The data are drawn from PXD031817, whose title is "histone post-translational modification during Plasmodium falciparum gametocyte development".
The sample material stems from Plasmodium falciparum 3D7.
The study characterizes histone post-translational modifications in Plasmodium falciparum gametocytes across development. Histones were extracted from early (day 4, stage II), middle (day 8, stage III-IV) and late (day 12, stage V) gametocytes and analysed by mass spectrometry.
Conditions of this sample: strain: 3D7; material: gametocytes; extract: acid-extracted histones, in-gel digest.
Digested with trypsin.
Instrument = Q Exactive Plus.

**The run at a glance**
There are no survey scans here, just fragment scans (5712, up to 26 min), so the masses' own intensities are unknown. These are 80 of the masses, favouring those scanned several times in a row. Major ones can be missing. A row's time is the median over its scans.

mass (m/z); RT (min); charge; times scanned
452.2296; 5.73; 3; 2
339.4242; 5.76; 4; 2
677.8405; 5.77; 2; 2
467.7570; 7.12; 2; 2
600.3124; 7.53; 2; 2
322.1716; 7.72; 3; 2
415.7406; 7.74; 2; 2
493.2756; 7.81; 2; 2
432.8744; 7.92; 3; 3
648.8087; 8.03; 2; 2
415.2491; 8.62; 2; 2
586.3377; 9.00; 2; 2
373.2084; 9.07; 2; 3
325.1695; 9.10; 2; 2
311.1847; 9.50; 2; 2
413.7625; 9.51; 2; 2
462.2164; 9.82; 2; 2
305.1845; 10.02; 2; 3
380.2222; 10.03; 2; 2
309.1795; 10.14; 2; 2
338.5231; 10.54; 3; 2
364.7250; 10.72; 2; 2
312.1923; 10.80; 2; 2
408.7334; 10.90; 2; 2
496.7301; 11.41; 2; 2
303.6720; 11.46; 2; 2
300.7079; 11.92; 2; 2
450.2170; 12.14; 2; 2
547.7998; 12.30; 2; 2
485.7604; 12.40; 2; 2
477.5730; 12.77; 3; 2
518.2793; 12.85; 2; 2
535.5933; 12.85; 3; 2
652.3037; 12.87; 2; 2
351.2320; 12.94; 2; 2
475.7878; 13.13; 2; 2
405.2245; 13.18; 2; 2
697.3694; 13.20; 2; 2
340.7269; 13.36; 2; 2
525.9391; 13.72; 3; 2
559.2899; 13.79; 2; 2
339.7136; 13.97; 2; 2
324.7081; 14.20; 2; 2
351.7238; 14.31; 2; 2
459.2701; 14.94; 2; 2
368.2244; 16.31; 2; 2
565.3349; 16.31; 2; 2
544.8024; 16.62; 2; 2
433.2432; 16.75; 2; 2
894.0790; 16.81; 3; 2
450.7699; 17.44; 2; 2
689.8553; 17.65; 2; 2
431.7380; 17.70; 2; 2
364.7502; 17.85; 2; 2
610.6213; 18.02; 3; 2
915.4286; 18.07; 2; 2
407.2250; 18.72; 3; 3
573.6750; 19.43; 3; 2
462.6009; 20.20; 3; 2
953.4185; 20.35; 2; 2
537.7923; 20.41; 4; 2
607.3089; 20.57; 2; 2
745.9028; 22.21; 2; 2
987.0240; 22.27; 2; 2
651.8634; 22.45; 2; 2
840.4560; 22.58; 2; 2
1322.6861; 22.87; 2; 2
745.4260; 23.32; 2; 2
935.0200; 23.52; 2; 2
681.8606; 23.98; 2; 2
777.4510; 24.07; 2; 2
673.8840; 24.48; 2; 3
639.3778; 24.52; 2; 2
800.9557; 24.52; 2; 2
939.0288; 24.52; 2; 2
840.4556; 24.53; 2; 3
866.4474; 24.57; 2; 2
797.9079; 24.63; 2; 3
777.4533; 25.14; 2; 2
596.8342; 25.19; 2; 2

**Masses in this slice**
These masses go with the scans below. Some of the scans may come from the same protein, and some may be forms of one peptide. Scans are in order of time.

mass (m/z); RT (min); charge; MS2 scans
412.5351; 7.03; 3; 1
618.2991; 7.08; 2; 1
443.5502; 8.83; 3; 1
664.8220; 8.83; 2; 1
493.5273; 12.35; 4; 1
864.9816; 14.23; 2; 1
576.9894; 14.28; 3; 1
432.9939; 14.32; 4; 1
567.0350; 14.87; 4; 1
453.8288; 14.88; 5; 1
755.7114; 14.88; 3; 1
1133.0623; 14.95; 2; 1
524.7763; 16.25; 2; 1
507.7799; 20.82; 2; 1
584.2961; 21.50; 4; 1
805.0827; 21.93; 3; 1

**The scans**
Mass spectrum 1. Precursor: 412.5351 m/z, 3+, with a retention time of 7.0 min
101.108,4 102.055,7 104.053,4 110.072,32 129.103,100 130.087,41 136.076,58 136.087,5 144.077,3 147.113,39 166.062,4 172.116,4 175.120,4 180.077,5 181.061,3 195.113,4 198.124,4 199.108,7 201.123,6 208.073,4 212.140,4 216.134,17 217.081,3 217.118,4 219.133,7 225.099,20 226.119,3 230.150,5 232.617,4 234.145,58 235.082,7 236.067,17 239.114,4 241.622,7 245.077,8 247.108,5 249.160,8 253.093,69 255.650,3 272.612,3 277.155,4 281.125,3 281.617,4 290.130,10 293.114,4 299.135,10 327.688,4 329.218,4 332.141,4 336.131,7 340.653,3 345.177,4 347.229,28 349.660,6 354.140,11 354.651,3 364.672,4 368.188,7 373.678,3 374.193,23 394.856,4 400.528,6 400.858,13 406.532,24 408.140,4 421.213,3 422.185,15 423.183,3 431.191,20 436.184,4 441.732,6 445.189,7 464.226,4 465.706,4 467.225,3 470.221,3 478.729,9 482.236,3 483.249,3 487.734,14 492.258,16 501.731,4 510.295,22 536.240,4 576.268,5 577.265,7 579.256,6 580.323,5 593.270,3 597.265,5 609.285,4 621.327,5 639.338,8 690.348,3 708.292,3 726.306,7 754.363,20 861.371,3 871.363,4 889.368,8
Peptide call: DHTKDEYLSK (0.99)
Ion assignments: 147.113 -> y1; 234.145 -> y2; 347.229 -> y3; 510.295 -> y4; 255.650 -> y4 2+; 639.338 -> y5; 754.363 -> y6; 441.732 -> y7 2+; 492.258 -> y8 2+; 374.193 -> y9 3+; 253.093 -> b2; 354.140 -> b3; 482.236 -> b4; 241.622 -> b4 2+; 597.265 -> b5; 299.135 -> b5 2+; 726.306 -> b6; 889.368 -> b7; 445.189 -> b7 2+; 501.731 -> b8 2+; 129.103 -> y1-H2O; 130.087 -> y1-NH3; 216.134 -> y2-H2O; 217.118 -> y2-NH3; 329.218 -> y3-H2O; 621.327 -> y5-H2O; 483.249 -> y8-H2O 2+; 235.082 -> b2-H2O; 336.131 -> b3-H2O; 464.226 -> b4-H2O; 232.617 -> b4-H2O 2+; 579.256 -> b5-H2O; 290.130 -> b5-H2O 2+; 708.292 -> b6-H2O; 354.651 -> b6-H2O 2+; 871.363 -> b7-H2O; 436.184 -> b7-H2O 2+; 536.240 -> b9-H2O 2+; 225.099 -> a2; 861.371 -> a7; 406.532 -> precursor-H2O 3+; 201.123 -> internal-LS; 212.140 -> internal-TK-H2O; 217.081 -> internal-DE-CO; 230.150 -> internal-TK; 239.114 -> internal-HT; 245.077 -> internal-DE; 249.160 -> internal-YL-CO; 277.155 -> internal-YL; 293.114 -> internal-EY; 345.177 -> internal-TKD; 408.140 -> internal-DEY; 101.108 -> imm. K; 102.055 -> imm. E; 110.072 -> imm. H; 136.076 -> imm. Y

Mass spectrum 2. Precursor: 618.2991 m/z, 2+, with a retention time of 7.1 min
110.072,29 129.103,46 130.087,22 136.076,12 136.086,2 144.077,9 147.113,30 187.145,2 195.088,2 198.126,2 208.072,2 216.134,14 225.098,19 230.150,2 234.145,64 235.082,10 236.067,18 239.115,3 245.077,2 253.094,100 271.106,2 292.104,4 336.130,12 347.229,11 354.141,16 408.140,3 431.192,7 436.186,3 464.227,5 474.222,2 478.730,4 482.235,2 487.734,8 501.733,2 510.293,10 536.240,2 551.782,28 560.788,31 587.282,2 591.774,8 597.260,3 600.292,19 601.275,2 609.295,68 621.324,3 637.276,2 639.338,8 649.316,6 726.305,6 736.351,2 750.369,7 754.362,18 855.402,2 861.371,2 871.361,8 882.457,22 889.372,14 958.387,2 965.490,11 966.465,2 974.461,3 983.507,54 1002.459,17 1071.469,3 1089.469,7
The same neutral mass as scan 1, at another charge and at about the same time. Shared peaks include that scan's b7, b8 2+, y1, y2, y3, y4, y5 and y6.
Peptide call: DHTKDEYLSK (0.99)
Ion assignments: 147.113 -> y1; 234.145 -> y2; 347.229 -> y3; 510.293 -> y4; 639.338 -> y5; 754.362 -> y6; 882.457 -> y7; 983.507 -> y8; 560.788 -> y9 2+; 253.094 -> b2; 354.141 -> b3; 482.235 -> b4; 597.260 -> b5; 726.305 -> b6; 889.372 -> b7; 1002.459 -> b8; 501.733 -> b8 2+; 129.103 -> y1-H2O; 130.087 -> y1-NH3; 216.134 -> y2-H2O; 621.324 -> y5-H2O; 736.351 -> y6-H2O; 965.490 -> y8-H2O; 551.782 -> y9-H2O 2+; 235.082 -> b2-H2O; 336.130 -> b3-H2O; 464.227 -> b4-H2O; 871.361 -> b7-H2O; 436.186 -> b7-H2O 2+; 1071.469 -> b9-H2O; 536.240 -> b9-H2O 2+; 225.098 -> a2; 861.371 -> a7; 974.461 -> a8; 609.295 -> precursor-H2O 2+; 230.150 -> internal-TK; 239.115 -> internal-HT; 245.077 -> internal-DE; 408.140 -> internal-DEY; 474.222 -> internal-TKDE; 110.072 -> imm. H; 136.076 -> imm. Y

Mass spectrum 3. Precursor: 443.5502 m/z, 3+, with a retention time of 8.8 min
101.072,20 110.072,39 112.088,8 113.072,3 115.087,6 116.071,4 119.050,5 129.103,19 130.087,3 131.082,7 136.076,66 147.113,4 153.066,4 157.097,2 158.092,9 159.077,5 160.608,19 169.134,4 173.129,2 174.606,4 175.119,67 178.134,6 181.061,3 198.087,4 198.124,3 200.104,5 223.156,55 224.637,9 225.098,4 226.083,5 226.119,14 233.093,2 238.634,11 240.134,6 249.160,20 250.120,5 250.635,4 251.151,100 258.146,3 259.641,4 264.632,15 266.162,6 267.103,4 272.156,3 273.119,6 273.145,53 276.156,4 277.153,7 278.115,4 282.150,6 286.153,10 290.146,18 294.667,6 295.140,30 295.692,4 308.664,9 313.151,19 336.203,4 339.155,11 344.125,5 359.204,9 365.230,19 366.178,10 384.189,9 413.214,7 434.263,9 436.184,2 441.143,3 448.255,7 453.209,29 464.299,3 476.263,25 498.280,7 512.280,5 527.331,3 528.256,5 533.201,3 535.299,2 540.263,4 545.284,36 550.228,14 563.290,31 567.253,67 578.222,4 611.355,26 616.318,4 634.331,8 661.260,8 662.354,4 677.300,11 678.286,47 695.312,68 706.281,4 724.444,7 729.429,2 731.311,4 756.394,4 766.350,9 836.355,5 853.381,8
Peptide call: HIPQSAQNYDR (0.99)
Ion assignments: 175.119 -> y1; 290.146 -> y2; 453.209 -> y3; 567.253 -> y4; 695.312 -> y5; 766.350 -> y6; 853.381 -> y7; 251.151 -> b2; 174.606 -> b3 2+; 476.263 -> b4; 238.634 -> b4 2+; 563.290 -> b5; 282.150 -> b5 2+; 634.331 -> b6; 158.092 -> y1-NH3; 273.119 -> y2-NH3; 436.184 -> y3-NH3; 550.228 -> y4-NH3; 677.300 -> y5-H2O; 678.286 -> y5-NH3; 339.155 -> y5-H2O 2+; 836.355 -> y7-NH3; 545.284 -> b5-H2O; 273.145 -> b5-H2O 2+; 616.318 -> b6-H2O; 308.664 -> b6-H2O 2+; 223.156 -> a2; 535.299 -> a5; 131.082 -> internal-SA-CO; 159.077 -> internal-SA; 198.124 -> internal-PQ-CO; 200.104 -> internal-AQ; 226.119 -> internal-PQ; 250.120 -> internal-NY-CO; 278.115 -> internal-NY; 295.140 -> internal-PQS-H2O; 313.151 -> internal-PQS; 384.189 -> internal-PQSA; 101.072 -> imm. Q; 110.072 -> imm. H; 112.088 -> imm. R-NH3; 136.076 -> imm. Y

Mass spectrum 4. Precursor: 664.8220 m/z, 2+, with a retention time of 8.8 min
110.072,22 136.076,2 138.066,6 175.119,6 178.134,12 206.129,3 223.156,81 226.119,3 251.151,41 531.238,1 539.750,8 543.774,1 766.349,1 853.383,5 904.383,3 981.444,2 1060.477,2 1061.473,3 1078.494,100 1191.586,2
The same neutral mass as scan 3, in a different charge state and at about the same time. Recurring here: scan 3's b2, y1, y6 and y7.
Peptide call: HIPQSAQNYDR (0.99)
Ion assignments: 175.119 -> y1; 766.349 -> y6; 853.383 -> y7; 981.444 -> y8; 1078.494 -> y9; 539.750 -> y9 2+; 1191.586 -> y10; 251.151 -> b2; 1060.477 -> y9-H2O; 1061.473 -> y9-NH3; 531.238 -> y9-NH3 2+; 223.156 -> a2; 226.119 -> internal-PQ; 110.072 -> imm. H; 136.076 -> imm. Y

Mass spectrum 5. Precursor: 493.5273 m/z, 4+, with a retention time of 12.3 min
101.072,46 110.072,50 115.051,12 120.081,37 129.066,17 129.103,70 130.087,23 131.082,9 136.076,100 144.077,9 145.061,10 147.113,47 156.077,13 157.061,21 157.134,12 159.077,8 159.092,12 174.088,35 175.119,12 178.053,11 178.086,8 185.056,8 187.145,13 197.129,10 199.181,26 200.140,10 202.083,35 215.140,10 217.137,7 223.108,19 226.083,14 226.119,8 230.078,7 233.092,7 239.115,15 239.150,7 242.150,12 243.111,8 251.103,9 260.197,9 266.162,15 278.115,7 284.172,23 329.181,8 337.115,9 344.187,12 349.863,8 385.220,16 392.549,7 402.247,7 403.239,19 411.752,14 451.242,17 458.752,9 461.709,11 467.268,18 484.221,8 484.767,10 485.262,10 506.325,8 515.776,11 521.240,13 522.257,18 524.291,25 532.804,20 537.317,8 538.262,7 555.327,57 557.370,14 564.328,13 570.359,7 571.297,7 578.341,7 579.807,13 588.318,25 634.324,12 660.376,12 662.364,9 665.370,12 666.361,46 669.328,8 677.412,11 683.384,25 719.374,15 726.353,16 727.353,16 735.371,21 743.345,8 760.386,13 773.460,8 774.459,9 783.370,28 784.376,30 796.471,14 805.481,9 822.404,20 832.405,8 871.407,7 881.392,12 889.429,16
Peptide call: NKAHLLQQNQLQGLTHK (0.99)
Ion assignments: 147.113 -> y1; 284.172 -> y2; 385.220 -> y3; 555.327 -> y5; 683.384 -> y6; 796.471 -> y7; 266.162 -> y7 3+; 451.242 -> b4; 564.328 -> b5; 677.412 -> b6; 403.239 -> b7 2+; 467.268 -> b8 2+; 524.291 -> b9 2+; 349.863 -> b9 3+; 588.318 -> b10 2+; 392.549 -> b10 3+; 129.103 -> y1-H2O; 130.087 -> y1-NH3; 537.317 -> y5-H2O; 665.370 -> y6-H2O; 666.361 -> y6-NH3; 226.119 -> b2-NH3; 458.752 -> b8-NH3 2+; 515.776 -> b9-NH3 2+; 579.807 -> b10-NH3 2+; 101.072 -> imm. Q; 110.072 -> imm. H

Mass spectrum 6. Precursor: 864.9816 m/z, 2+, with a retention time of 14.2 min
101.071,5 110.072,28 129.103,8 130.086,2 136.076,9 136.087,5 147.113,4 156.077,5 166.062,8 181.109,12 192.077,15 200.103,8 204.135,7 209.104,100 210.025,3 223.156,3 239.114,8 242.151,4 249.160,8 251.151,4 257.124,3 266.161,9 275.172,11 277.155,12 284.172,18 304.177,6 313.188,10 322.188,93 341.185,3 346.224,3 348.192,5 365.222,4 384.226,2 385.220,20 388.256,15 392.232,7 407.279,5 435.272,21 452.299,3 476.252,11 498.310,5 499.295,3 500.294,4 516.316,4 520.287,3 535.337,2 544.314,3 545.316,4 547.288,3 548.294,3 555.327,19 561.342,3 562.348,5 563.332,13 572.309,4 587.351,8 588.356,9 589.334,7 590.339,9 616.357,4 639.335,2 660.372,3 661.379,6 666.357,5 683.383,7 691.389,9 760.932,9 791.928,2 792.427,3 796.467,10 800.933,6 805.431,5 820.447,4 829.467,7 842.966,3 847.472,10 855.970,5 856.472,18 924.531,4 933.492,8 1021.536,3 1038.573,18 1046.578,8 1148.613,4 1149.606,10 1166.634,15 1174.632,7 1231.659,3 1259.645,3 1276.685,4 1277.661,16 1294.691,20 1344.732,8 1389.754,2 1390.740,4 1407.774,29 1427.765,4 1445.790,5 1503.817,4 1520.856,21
Against scan 5, the neutral mass is about 242.13 Da lighter. Shared peaks include that scan's y1, y2, y3, y5, y6 and y7. Shifted by that mass: that scan's b4 to 209.104 (b2 here), b5 to 322.188 (b3 here), b6 to 435.272 (b4 here).
Peptide call: AHLLQQNQLQGLTHK (0.99)
Ion assignments: 147.113 -> y1; 284.172 -> y2; 385.220 -> y3; 498.310 -> y4; 555.327 -> y5; 683.383 -> y6; 796.467 -> y7; 924.531 -> y8; 1038.573 -> y9; 1166.634 -> y10; 1294.691 -> y11; 1407.774 -> y12; 1520.856 -> y13; 760.932 -> y13 2+; 829.467 -> y14 2+; 209.104 -> b2; 322.188 -> b3; 435.272 -> b4; 563.332 -> b5; 691.389 -> b6; 805.431 -> b7; 933.492 -> b8; 1046.578 -> b9; 1174.632 -> b10; 1231.659 -> b11; 1344.732 -> b12; 1445.790 -> b13; 791.928 -> b14 2+; 129.103 -> y1-H2O; 130.086 -> y1-NH3; 266.161 -> y2-H2O; 666.357 -> y6-NH3; 1021.536 -> y9-NH3; 1148.613 -> y10-H2O; 1149.606 -> y10-NH3; 1276.685 -> y11-H2O; 1277.661 -> y11-NH3; 639.335 -> y11-NH3 2+; 1389.754 -> y12-H2O; 1390.740 -> y12-NH3; 304.177 -> b3-H2O; 545.316 -> b5-H2O; 181.109 -> a2; 407.279 -> a4; 535.337 -> a5; 855.970 -> precursor-H2O 2+; 856.472 -> precursor-NH3 2+; 223.156 -> internal-HL-CO; 239.114 -> internal-TH; 242.151 -> internal-LQ; 251.151 -> internal-HL; 257.124 -> internal-QQ; 101.071 -> imm. Q; 110.072 -> imm. H; 792.427 -> b14 2+ 13C

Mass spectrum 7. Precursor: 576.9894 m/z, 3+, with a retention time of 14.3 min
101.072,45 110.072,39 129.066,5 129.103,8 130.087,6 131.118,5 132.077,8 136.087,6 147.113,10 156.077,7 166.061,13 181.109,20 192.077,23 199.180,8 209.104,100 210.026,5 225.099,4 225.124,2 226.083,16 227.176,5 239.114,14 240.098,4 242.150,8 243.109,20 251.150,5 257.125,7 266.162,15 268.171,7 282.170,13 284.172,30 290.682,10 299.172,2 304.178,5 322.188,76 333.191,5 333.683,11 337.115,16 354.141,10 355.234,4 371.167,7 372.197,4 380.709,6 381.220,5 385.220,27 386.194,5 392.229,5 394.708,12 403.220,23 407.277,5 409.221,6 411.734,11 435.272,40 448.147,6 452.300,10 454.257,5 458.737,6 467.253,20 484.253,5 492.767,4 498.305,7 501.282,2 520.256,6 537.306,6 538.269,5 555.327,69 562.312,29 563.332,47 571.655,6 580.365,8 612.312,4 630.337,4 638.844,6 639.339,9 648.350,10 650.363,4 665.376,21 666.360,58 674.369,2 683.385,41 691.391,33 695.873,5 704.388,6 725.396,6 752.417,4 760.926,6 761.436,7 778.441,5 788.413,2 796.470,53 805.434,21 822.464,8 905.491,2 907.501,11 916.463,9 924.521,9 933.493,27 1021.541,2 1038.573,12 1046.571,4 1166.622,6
The same neutral mass as scan 6, at another charge and at about the same time. Shared peaks include that scan's y4, y5, y6, y7, y8, y9, y10 and y13 2+.
Peptide call: AHLLQQNQLQGLTHK (0.99)
Ion assignments: 147.113 -> y1; 284.172 -> y2; 385.220 -> y3; 498.305 -> y4; 555.327 -> y5; 683.385 -> y6; 796.470 -> y7; 924.521 -> y8; 1038.573 -> y9; 1166.622 -> y10; 704.388 -> y12 2+; 760.926 -> y13 2+; 209.104 -> b2; 322.188 -> b3; 435.272 -> b4; 563.332 -> b5; 282.170 -> b5 2+; 691.391 -> b6; 805.434 -> b7; 403.220 -> b7 2+; 933.493 -> b8; 467.253 -> b8 2+; 1046.571 -> b9; 129.103 -> y1-H2O; 130.087 -> y1-NH3; 266.162 -> y2-H2O; 665.376 -> y6-H2O; 666.360 -> y6-NH3; 333.191 -> y6-H2O 2+; 333.683 -> y6-NH3 2+; 907.501 -> y8-NH3; 454.257 -> y8-NH3 2+; 1021.541 -> y9-NH3; 638.844 -> y11-H2O 2+; 639.339 -> y11-NH3 2+; 695.873 -> y12-NH3 2+; 752.417 -> y13-NH3 2+; 304.178 -> b3-H2O; 674.369 -> b6-NH3; 788.413 -> b7-NH3; 394.708 -> b7-NH3 2+; 916.463 -> b8-NH3; 458.737 -> b8-NH3 2+; 181.109 -> a2; 407.277 -> a4; 199.180 -> internal-LL-CO; 227.176 -> internal-LL; 239.114 -> internal-TH; 242.150 -> internal-LQ; 243.109 -> internal-QN; 251.150 -> internal-HL; 257.125 -> internal-QQ; 299.172 -> internal-LQG; 355.234 -> internal-LLQ; 371.167 -> internal-QQN; 409.221 -> internal-GLTH; 484.253 -> internal-LQQN; 101.072 -> imm. Q; 110.072 -> imm. H

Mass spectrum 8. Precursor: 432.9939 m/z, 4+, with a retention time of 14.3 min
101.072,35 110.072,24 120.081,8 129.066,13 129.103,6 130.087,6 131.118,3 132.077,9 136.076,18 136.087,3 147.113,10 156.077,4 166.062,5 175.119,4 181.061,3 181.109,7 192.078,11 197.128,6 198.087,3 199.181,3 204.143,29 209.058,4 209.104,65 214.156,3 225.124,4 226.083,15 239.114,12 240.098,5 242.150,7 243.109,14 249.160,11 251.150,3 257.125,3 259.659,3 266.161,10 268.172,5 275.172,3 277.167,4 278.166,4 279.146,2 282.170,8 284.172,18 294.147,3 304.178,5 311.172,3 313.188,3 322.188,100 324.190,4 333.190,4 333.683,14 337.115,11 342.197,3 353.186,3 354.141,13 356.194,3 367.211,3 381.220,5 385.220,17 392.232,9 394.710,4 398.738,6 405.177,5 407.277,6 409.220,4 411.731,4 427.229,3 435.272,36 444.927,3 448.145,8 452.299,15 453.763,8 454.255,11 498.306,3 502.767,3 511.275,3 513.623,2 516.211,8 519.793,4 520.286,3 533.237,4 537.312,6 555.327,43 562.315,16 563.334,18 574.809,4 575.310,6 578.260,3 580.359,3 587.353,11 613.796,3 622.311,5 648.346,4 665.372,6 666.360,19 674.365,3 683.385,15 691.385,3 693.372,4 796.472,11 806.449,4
The same neutral mass as scan 7, in a different charge state and at about the same time. The peaks in common include scan 7's b6, y1, y2, y3, y4, y5, y6 and y7.
Peptide call: AHLLQQNQLQGLTHK (0.99)
Ion assignments: 147.113 -> y1; 284.172 -> y2; 385.220 -> y3; 498.306 -> y4; 555.327 -> y5; 278.166 -> y5 2+; 683.385 -> y6; 342.197 -> y6 2+; 796.472 -> y7; 398.738 -> y7 2+; 266.161 -> y7 3+; 519.793 -> y9 2+; 209.104 -> b2; 322.188 -> b3; 435.272 -> b4; 563.334 -> b5; 282.170 -> b5 2+; 691.385 -> b6; 129.103 -> y1-H2O; 130.087 -> y1-NH3; 367.211 -> y3-H2O; 537.312 -> y5-H2O; 665.372 -> y6-H2O; 666.360 -> y6-NH3; 333.190 -> y6-H2O 2+; 333.683 -> y6-NH3 2+; 453.763 -> y8-H2O 2+; 454.255 -> y8-NH3 2+; 511.275 -> y9-NH3 2+; 574.809 -> y10-H2O 2+; 575.310 -> y10-NH3 2+; 304.178 -> b3-H2O; 674.365 -> b6-NH3; 394.710 -> b7-NH3 2+; 181.109 -> a2; 407.277 -> a4; 214.156 -> internal-LQ-CO; 239.114 -> internal-TH; 242.150 -> internal-LQ; 243.109 -> internal-QN; 251.150 -> internal-HL; 257.125 -> internal-QQ; 356.194 -> internal-NQL; 409.220 -> internal-GLTH; 427.229 -> internal-QLQG; 101.072 -> imm. Q; 110.072 -> imm. H

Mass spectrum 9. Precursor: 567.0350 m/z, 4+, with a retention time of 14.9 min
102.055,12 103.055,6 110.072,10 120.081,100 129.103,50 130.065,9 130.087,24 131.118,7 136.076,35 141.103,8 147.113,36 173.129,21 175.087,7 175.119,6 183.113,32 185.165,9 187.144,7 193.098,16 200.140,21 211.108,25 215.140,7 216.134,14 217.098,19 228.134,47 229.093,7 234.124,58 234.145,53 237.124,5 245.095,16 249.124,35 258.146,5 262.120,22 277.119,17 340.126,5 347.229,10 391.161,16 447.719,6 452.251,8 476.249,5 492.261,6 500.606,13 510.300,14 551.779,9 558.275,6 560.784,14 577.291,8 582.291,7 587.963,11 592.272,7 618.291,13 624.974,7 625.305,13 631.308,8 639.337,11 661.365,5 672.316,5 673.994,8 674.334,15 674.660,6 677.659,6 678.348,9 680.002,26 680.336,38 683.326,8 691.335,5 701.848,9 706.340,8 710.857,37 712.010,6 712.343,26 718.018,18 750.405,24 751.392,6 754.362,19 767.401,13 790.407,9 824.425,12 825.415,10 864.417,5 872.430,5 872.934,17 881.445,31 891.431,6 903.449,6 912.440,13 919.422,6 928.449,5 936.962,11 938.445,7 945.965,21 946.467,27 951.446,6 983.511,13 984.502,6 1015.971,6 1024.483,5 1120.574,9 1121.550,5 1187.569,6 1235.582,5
Relative to scan 2, this peptide measures about 1029.53 Da heavier. The peaks in common include scan 2's y1, y2, y3, y4, y5, y6, y8 and y9 2+.
Peptide call: INFENNLGKDHTKDEYLSK (0.99)
Ion assignments: 147.113 -> y1; 234.145 -> y2; 347.229 -> y3; 510.300 -> y4; 639.337 -> y5; 754.362 -> y6; 983.511 -> y8; 492.261 -> y8 2+; 1120.574 -> y9; 560.784 -> y9 2+; 1235.582 -> y10; 710.857 -> y12 2+; 767.401 -> y13 2+; 824.425 -> y14 2+; 881.445 -> y15 2+; 587.963 -> y15 3+; 945.965 -> y16 2+; 680.002 -> y17 3+; 718.018 -> y18 3+; 228.134 -> b2; 618.291 -> b5; 129.103 -> y1-H2O; 130.087 -> y1-NH3; 216.134 -> y2-H2O; 551.779 -> y9-H2O 2+; 701.848 -> y12-H2O 2+; 872.430 -> y15-H2O 2+; 872.934 -> y15-NH3 2+; 936.962 -> y16-H2O 2+; 211.108 -> b2-NH3; 683.326 -> b12-H2O 2+; 951.446 -> b16-NH3 2+; 200.140 -> a2; 229.093 -> internal-NN; 234.124 -> internal-NF-CO; 249.124 -> internal-FE-CO; 262.120 -> internal-NF; 277.119 -> internal-FE; 391.161 -> internal-NFE; 102.055 -> imm. E; 110.072 -> imm. H; 120.081 -> imm. F; 136.076 -> imm. Y; 680.336 -> y17 3+ 13C; 946.467 -> y16 2+ 13C
Likely also present: GYSFTTTAER, charge 2, m/z 566.77; its peaks: 175.119 -> y1; 476.249 -> y4; 577.291 -> y5; 678.348 -> y6; 825.415 -> y7; 912.440 -> y8

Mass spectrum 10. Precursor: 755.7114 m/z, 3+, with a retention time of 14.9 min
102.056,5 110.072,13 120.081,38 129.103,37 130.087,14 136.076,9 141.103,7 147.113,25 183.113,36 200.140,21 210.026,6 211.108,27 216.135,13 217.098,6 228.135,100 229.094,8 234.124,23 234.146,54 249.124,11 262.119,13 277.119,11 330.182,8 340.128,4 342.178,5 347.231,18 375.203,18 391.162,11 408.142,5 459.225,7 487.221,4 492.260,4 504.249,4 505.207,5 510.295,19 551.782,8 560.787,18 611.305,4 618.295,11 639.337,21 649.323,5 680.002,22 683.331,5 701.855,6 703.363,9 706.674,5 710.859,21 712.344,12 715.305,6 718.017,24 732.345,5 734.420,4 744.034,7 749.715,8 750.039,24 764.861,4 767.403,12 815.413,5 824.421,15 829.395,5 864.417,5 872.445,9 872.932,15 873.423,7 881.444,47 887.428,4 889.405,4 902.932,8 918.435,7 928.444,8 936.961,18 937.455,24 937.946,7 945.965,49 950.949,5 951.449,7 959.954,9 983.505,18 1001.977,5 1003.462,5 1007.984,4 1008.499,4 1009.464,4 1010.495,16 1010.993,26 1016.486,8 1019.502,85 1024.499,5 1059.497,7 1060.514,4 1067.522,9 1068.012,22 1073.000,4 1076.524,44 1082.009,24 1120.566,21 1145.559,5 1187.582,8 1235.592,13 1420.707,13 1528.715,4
The same neutral mass as scan 9, in a different charge state and at about the same time. The peaks in common include that scan's y10, y12 2+, y13 2+, y14 2+, y15 2+, y16 2+, y17 3+ and y18 3+.
Peptide call: INFENNLGKDHTKDEYLSK (0.99)
Ion assignments: 147.113 -> y1; 234.146 -> y2; 347.231 -> y3; 510.295 -> y4; 639.337 -> y5; 983.505 -> y8; 492.260 -> y8 2+; 1120.566 -> y9; 560.787 -> y9 2+; 1235.592 -> y10; 1420.707 -> y12; 710.859 -> y12 2+; 767.403 -> y13 2+; 824.421 -> y14 2+; 881.444 -> y15 2+; 945.965 -> y16 2+; 1019.502 -> y17 2+; 680.002 -> y17 3+; 1076.524 -> y18 2+; 718.017 -> y18 3+; 228.135 -> b2; 375.203 -> b3; 504.249 -> b4; 618.295 -> b5; 1145.559 -> b10; 959.954 -> b16 2+; 1016.486 -> b17 2+; 129.103 -> y1-H2O; 130.087 -> y1-NH3; 216.135 -> y2-H2O; 551.782 -> y9-H2O 2+; 701.855 -> y12-H2O 2+; 815.413 -> y14-H2O 2+; 872.445 -> y15-H2O 2+; 872.932 -> y15-NH3 2+; 936.961 -> y16-H2O 2+; 937.455 -> y16-NH3 2+; 1010.495 -> y17-H2O 2+; 1010.993 -> y17-NH3 2+; 1067.522 -> y18-H2O 2+; 1068.012 -> y18-NH3 2+; 211.108 -> b2-NH3; 487.221 -> b4-NH3; 715.305 -> b6-NH3; 683.331 -> b12-H2O 2+; 950.949 -> b16-H2O 2+; 951.449 -> b16-NH3 2+; 1007.984 -> b17-NH3 2+; 200.140 -> a2; 749.715 -> precursor-H2O 3+; 750.039 -> precursor-NH3 3+; 229.094 -> internal-NN; 234.124 -> internal-NF-CO; 249.124 -> internal-FE-CO; 262.119 -> internal-NF; 277.119 -> internal-FE; 342.178 -> internal-NNL; 391.162 -> internal-NFE; 408.142 -> internal-DEY; 505.207 -> internal-NFEN; 102.056 -> imm. E; 110.072 -> imm. H; 120.081 -> imm. F; 136.076 -> imm. Y

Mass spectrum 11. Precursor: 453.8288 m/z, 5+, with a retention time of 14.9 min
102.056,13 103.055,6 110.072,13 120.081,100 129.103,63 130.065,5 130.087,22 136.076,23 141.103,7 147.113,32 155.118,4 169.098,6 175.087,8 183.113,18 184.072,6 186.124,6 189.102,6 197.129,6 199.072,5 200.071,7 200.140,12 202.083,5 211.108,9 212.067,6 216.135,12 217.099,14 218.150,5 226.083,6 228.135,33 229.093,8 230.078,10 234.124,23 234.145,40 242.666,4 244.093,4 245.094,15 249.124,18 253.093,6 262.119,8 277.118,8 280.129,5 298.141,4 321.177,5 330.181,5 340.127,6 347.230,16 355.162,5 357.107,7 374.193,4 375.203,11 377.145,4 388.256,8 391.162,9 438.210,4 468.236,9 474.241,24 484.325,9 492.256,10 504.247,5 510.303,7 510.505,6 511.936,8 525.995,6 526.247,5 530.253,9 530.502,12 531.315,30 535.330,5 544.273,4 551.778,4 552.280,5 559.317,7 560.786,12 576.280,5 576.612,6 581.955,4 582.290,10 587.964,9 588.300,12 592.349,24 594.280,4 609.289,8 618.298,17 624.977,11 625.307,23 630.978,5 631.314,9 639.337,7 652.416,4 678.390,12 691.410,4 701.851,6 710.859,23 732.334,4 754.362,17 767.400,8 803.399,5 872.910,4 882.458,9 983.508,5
The same neutral mass as scan 9, in a different charge state and at about the same time. Recurring here: scan 9's y5, y6, y8, y8 2+, y9 2+, y12 2+, y13 2+ and y15 3+.
Peptide call: INFENNLGKDHTKDEYLSK (0.99)
Ion assignments: 147.113 -> y1; 234.145 -> y2; 347.230 -> y3; 639.337 -> y5; 754.362 -> y6; 882.458 -> y7; 983.508 -> y8; 492.256 -> y8 2+; 560.786 -> y9 2+; 374.193 -> y9 3+; 710.859 -> y12 2+; 474.241 -> y12 3+; 767.400 -> y13 2+; 511.936 -> y13 3+; 587.964 -> y15 3+; 630.978 -> y16 3+; 228.135 -> b2; 375.203 -> b3; 504.247 -> b4; 732.334 -> b6; 129.103 -> y1-H2O; 130.087 -> y1-NH3; 216.135 -> y2-H2O; 551.778 -> y9-H2O 2+; 609.289 -> y10-H2O 2+; 701.851 -> y12-H2O 2+; 211.108 -> b2-NH3; 200.140 -> a2; 186.124 -> internal-GK; 226.083 -> internal-EN-H2O; 229.093 -> internal-NN; 234.124 -> internal-NF-CO; 244.093 -> internal-EN; 249.124 -> internal-FE-CO; 253.093 -> internal-DH; 262.119 -> internal-NF; 277.118 -> internal-FE; 391.162 -> internal-NFE; 438.210 -> internal-GKDH; 102.056 -> imm. E; 110.072 -> imm. H; 120.081 -> imm. F; 136.076 -> imm. Y; 552.280 -> y9-H2O 2+ 13C; 588.300 -> y15 3+ 13C; 631.314 -> y16 3+ 13C

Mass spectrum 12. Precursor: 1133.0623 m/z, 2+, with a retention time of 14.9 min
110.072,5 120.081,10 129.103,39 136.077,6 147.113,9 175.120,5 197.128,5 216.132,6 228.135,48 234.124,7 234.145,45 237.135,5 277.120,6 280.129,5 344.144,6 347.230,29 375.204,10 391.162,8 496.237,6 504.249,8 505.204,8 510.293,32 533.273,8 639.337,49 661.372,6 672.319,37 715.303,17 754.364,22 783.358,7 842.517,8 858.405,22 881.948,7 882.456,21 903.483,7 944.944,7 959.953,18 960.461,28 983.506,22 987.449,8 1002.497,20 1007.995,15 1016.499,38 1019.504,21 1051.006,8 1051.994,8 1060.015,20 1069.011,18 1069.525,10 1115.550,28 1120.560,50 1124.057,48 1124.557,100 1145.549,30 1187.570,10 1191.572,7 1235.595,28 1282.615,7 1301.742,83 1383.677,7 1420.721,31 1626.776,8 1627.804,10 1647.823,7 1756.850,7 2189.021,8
The same neutral mass as scan 9, in a different charge state and at about the same time. Recurring here: scan 9's y2, y3, y4, y5, y6, y8, y9 and y10.
Peptide call: INFENNLGKDHTKDEYLSK (0.99)
Ion assignments: 147.113 -> y1; 234.145 -> y2; 347.230 -> y3; 510.293 -> y4; 639.337 -> y5; 754.364 -> y6; 882.456 -> y7; 983.506 -> y8; 1120.560 -> y9; 1235.595 -> y10; 1420.721 -> y12; 1647.823 -> y14; 1019.504 -> y17 2+; 228.135 -> b2; 375.204 -> b3; 504.249 -> b4; 1145.549 -> b10; 1282.615 -> b11; 1383.677 -> b12; 1626.776 -> b14; 959.953 -> b16 2+; 1016.499 -> b17 2+; 1060.015 -> b18 2+; 129.103 -> y1-H2O; 216.132 -> y2-H2O; 715.303 -> b6-NH3; 1007.995 -> b17-NH3 2+; 1051.006 -> b18-H2O 2+; 1124.057 -> precursor-H2O 2+; 1124.557 -> precursor-NH3 2+; 277.120 -> internal-FE; 391.162 -> internal-NFE; 505.204 -> internal-NFEN; 110.072 -> imm. H; 120.081 -> imm. F; 136.077 -> imm. Y; 960.461 -> b16 2+ 13C

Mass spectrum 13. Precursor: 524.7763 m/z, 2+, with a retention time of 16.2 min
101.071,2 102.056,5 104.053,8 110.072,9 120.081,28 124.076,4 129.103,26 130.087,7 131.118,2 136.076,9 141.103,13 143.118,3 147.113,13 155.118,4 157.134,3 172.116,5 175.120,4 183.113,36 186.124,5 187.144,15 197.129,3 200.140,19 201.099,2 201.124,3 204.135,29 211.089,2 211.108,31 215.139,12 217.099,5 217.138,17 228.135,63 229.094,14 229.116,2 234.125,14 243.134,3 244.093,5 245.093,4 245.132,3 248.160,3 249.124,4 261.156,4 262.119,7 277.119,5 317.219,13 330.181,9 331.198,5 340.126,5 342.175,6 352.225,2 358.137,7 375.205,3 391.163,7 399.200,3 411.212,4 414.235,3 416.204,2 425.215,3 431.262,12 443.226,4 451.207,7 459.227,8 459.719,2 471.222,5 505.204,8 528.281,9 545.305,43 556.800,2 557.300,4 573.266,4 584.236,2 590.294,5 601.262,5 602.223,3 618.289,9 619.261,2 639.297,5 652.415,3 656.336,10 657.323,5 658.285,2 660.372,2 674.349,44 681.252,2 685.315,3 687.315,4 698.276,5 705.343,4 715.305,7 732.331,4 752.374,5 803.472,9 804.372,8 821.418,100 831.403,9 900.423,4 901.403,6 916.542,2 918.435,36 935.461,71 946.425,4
Compared with scan 11, the neutral mass is about 1216.57 Da lighter. Recurring here: scan 11's b2, b3, b6 and y1.
Peptide call: INFENNLGK (0.99)
Ion assignments: 147.113 -> y1; 204.135 -> y2; 317.219 -> y3; 431.262 -> y4; 545.305 -> y5; 674.349 -> y6; 821.418 -> y7; 411.212 -> y7 2+; 935.461 -> y8; 228.135 -> b2; 375.205 -> b3; 618.289 -> b5; 732.331 -> b6; 129.103 -> y1-H2O; 130.087 -> y1-NH3; 186.124 -> y2-H2O; 414.235 -> y4-NH3; 528.281 -> y5-NH3; 656.336 -> y6-H2O; 657.323 -> y6-NH3; 918.435 -> y8-NH3; 459.227 -> y8-H2O 2+; 459.719 -> y8-NH3 2+; 211.108 -> b2-NH3; 601.262 -> b5-NH3; 715.305 -> b6-NH3; 200.140 -> a2; 590.294 -> a5; 201.099 -> internal-NN-CO; 229.094 -> internal-NN; 234.125 -> internal-NF-CO; 244.093 -> internal-EN; 249.124 -> internal-FE-CO; 262.119 -> internal-NF; 277.119 -> internal-FE; 340.126 -> internal-ENN-H2O; 342.175 -> internal-NNL; 358.137 -> internal-ENN; 391.163 -> internal-NFE; 399.200 -> internal-NNLG; 471.222 -> internal-ENNL; 505.204 -> internal-NFEN; 102.056 -> imm. E; 120.081 -> imm. F

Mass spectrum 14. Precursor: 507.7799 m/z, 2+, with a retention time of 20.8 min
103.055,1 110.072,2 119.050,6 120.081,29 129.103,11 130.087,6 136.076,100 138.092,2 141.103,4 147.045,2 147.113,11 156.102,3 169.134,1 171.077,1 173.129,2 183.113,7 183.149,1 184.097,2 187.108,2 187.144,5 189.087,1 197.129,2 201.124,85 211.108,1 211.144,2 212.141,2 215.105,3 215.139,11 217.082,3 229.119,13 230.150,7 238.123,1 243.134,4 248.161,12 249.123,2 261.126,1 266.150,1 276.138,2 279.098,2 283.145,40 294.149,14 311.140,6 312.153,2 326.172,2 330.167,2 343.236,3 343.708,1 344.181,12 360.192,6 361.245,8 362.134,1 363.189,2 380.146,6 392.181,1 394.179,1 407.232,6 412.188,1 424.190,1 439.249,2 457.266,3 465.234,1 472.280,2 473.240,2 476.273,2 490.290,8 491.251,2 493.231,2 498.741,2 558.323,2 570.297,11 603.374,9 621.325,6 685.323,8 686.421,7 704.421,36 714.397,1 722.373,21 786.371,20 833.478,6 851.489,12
Peptide call: YFTLEITK (0.99)
Ion assignments: 147.113 -> y1; 248.161 -> y2; 361.245 -> y3; 490.290 -> y4; 603.374 -> y5; 704.421 -> y6; 851.489 -> y7; 311.140 -> b2; 412.188 -> b3; 129.103 -> y1-H2O; 130.087 -> y1-NH3; 230.150 -> y2-H2O; 343.236 -> y3-H2O; 472.280 -> y4-H2O; 343.708 -> y6-H2O 2+; 833.478 -> y7-H2O; 394.179 -> b3-H2O; 283.145 -> a2; 187.144 -> internal-TL-CO; 197.129 -> internal-TL-H2O; 215.139 -> internal-TL; 243.134 -> internal-LE; 249.123 -> internal-FT; 326.172 -> internal-TLE-H2O; 344.181 -> internal-TLE; 457.266 -> internal-TLEI; 491.251 -> internal-FTLE; 120.081 -> imm. F; 136.076 -> imm. Y

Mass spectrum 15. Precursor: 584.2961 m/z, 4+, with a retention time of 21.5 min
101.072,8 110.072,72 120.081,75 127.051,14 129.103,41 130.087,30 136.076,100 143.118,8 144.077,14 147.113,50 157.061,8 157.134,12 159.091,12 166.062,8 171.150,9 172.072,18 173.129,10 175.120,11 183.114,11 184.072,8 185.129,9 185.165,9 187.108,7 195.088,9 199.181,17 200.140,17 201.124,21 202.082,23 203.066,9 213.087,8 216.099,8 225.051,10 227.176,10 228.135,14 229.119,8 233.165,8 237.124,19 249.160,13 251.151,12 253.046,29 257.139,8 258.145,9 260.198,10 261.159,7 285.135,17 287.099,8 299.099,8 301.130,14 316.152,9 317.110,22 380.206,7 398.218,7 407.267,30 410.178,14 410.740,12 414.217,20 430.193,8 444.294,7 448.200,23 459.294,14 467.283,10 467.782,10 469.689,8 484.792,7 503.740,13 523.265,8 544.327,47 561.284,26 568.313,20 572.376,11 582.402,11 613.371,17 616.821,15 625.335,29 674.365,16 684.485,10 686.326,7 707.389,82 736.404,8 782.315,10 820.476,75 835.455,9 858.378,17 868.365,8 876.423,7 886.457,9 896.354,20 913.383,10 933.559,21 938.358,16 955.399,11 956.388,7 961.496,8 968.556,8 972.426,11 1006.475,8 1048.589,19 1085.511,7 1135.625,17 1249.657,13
Peptide call: NGDYIHGTNINSDILYHFIK (0.99)
Ion assignments: 147.113 -> y1; 260.198 -> y2; 407.267 -> y3; 544.327 -> y4; 707.389 -> y5; 820.476 -> y6; 410.740 -> y6 2+; 933.559 -> y7; 467.283 -> y7 2+; 1048.589 -> y8; 1135.625 -> y9; 568.313 -> y9 2+; 1249.657 -> y10; 625.335 -> y10 2+; 886.457 -> y15 2+; 172.072 -> b2; 287.099 -> b3; 858.378 -> b8; 972.426 -> b9; 1085.511 -> b10; 129.103 -> y1-H2O; 130.087 -> y1-NH3; 616.821 -> y10-NH3 2+; 955.399 -> b9-NH3; 144.077 -> a2; 184.072 -> internal-NS-H2O; 195.088 -> internal-HG; 199.181 -> internal-IL-CO; 200.140 -> internal-NI-CO; 201.124 -> internal-DI-CO; 202.082 -> internal-NS; 203.066 -> internal-SD; 216.099 -> internal-TN; 227.176 -> internal-IL; 228.135 -> internal-NI; 229.119 -> internal-DI; 233.165 -> internal-FI-CO; 251.151 -> internal-IH; 257.139 -> internal-HF-CO; 261.159 -> internal-FI; 285.135 -> internal-HF; 299.099 -> internal-NSD-H2O; 301.130 -> internal-YH; 316.152 -> internal-SDI; 317.110 -> internal-NSD; 398.218 -> internal-HFI; 410.178 -> internal-HGTN; 414.217 -> internal-YIH; 430.193 -> internal-INSD; 448.200 -> internal-YHF; 561.284 -> internal-LYHF; 110.072 -> imm. H; 120.081 -> imm. F; 136.076 -> imm. Y; 467.782 -> y7 2+ 13C

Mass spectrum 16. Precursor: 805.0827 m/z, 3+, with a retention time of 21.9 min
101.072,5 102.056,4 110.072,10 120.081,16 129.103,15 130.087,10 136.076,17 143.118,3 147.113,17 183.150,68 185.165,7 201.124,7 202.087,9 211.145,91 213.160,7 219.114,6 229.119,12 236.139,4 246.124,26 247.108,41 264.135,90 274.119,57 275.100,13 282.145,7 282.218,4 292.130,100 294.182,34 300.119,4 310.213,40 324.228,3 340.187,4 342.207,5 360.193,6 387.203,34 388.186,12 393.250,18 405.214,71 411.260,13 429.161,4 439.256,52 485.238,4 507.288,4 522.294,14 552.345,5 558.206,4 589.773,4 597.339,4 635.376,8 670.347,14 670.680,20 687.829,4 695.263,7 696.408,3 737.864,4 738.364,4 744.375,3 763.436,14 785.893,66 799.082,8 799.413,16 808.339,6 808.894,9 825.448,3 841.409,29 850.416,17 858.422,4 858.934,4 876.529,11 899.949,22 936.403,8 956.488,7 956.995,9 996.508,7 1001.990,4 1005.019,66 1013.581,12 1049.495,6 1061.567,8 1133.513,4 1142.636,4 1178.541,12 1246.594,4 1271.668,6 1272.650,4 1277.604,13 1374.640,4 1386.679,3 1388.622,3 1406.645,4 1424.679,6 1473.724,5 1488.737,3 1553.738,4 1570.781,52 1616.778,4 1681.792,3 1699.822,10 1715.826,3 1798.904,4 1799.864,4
Peptide call: QYIPLVEPSDEEHLQIEVFK (0.99)
Ion assignments: 147.113 -> y1; 294.182 -> y2; 393.250 -> y3; 522.294 -> y4; 635.376 -> y5; 763.436 -> y6; 876.529 -> y7; 1013.581 -> y8; 1271.668 -> y10; 1473.724 -> y12; 1570.781 -> y13; 785.893 -> y13 2+; 1699.822 -> y14; 850.416 -> y14 2+; 1798.904 -> y15; 899.949 -> y15 2+; 956.488 -> y16 2+; 1005.019 -> y17 2+; 670.347 -> y17 3+; 1061.567 -> y18 2+; 292.130 -> b2; 405.214 -> b3; 129.103 -> y1-H2O; 130.087 -> y1-NH3; 841.409 -> y14-H2O 2+; 996.508 -> y17-NH3 2+; 274.119 -> b2-H2O; 387.203 -> b3-H2O; 388.186 -> b3-NH3; 485.238 -> b4-NH3; 597.339 -> b5-H2O; 696.408 -> b6-H2O; 825.448 -> b7-H2O; 1001.990 -> b17-H2O 2+; 101.072 -> a1; 264.135 -> a2; 799.082 -> precursor-H2O 3+; 799.413 -> precursor-NH3 3+; 183.150 -> internal-IP-CO; 185.165 -> internal-LV-CO; 201.124 -> internal-VE-CO; 211.145 -> internal-IP; 213.160 -> internal-LV; 229.119 -> internal-VE; 300.119 -> internal-PSD; 310.213 -> internal-PLV; 324.228 -> internal-IPL; 429.161 -> internal-EPSD; 439.256 -> internal-PLVE; 558.206 -> internal-PSDEE; 695.263 -> internal-PSDEEH; 102.056 -> imm. E; 110.072 -> imm. H; 120.081 -> imm. F; 136.076 -> imm. Y; 670.680 -> y17 3+ 13C; 956.995 -> y16 2+ 13C

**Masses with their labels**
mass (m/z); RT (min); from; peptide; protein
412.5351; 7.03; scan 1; DHTKDEYLSK; Osmiophilic body protein G377 (Q8I4T3)
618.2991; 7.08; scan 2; DHTKDEYLSK; Osmiophilic body protein G377 (Q8I4T3)
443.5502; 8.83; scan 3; HIPQSAQNYDR; Osmiophilic body protein G377 (Q8I4T3)
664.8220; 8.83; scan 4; HIPQSAQNYDR; Osmiophilic body protein G377 (Q8I4T3)
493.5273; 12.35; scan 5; NKAHLLQQNQLQGLTHK; Osmiophilic body protein G377 (Q8I4T3)
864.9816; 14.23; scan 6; AHLLQQNQLQGLTHK; Osmiophilic body protein G377 (Q8I4T3)
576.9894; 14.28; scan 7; AHLLQQNQLQGLTHK; Osmiophilic body protein G377 (Q8I4T3)
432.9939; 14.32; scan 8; AHLLQQNQLQGLTHK; Osmiophilic body protein G377 (Q8I4T3)
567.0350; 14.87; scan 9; INFENNLGKDHTKDEYLSK; Osmiophilic body protein G377 (Q8I4T3)
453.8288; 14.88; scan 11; INFENNLGKDHTKDEYLSK; Osmiophilic body protein G377 (Q8I4T3)
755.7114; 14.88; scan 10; INFENNLGKDHTKDEYLSK; Osmiophilic body protein G377 (Q8I4T3)
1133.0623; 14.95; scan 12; INFENNLGKDHTKDEYLSK; Osmiophilic body protein G377 (Q8I4T3)
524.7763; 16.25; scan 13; INFENNLGK; Osmiophilic body protein G377 (Q8I4T3)
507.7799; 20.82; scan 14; YFTLEITK; Osmiophilic body protein G377 (Q8I4T3)
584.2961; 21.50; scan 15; NGDYIHGTNINSDILYHFIK; Osmiophilic body protein G377 (Q8I4T3)
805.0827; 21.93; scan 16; QYIPLVEPSDEEHLQIEVFK; Osmiophilic body protein G377 (Q8I4T3)

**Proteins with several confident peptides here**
- Scans 1, 2, 3, 4, 5, 6, 7, 8, 9, 10, 11, 12, 13, 14, 15 and 16: 9 peptides of Osmiophilic body protein G377 (PF3D7_1250100, Q8I4T3). These scans cover residues 2870-2909, 2912-2919 and 2961-3007 of its 3119 residues.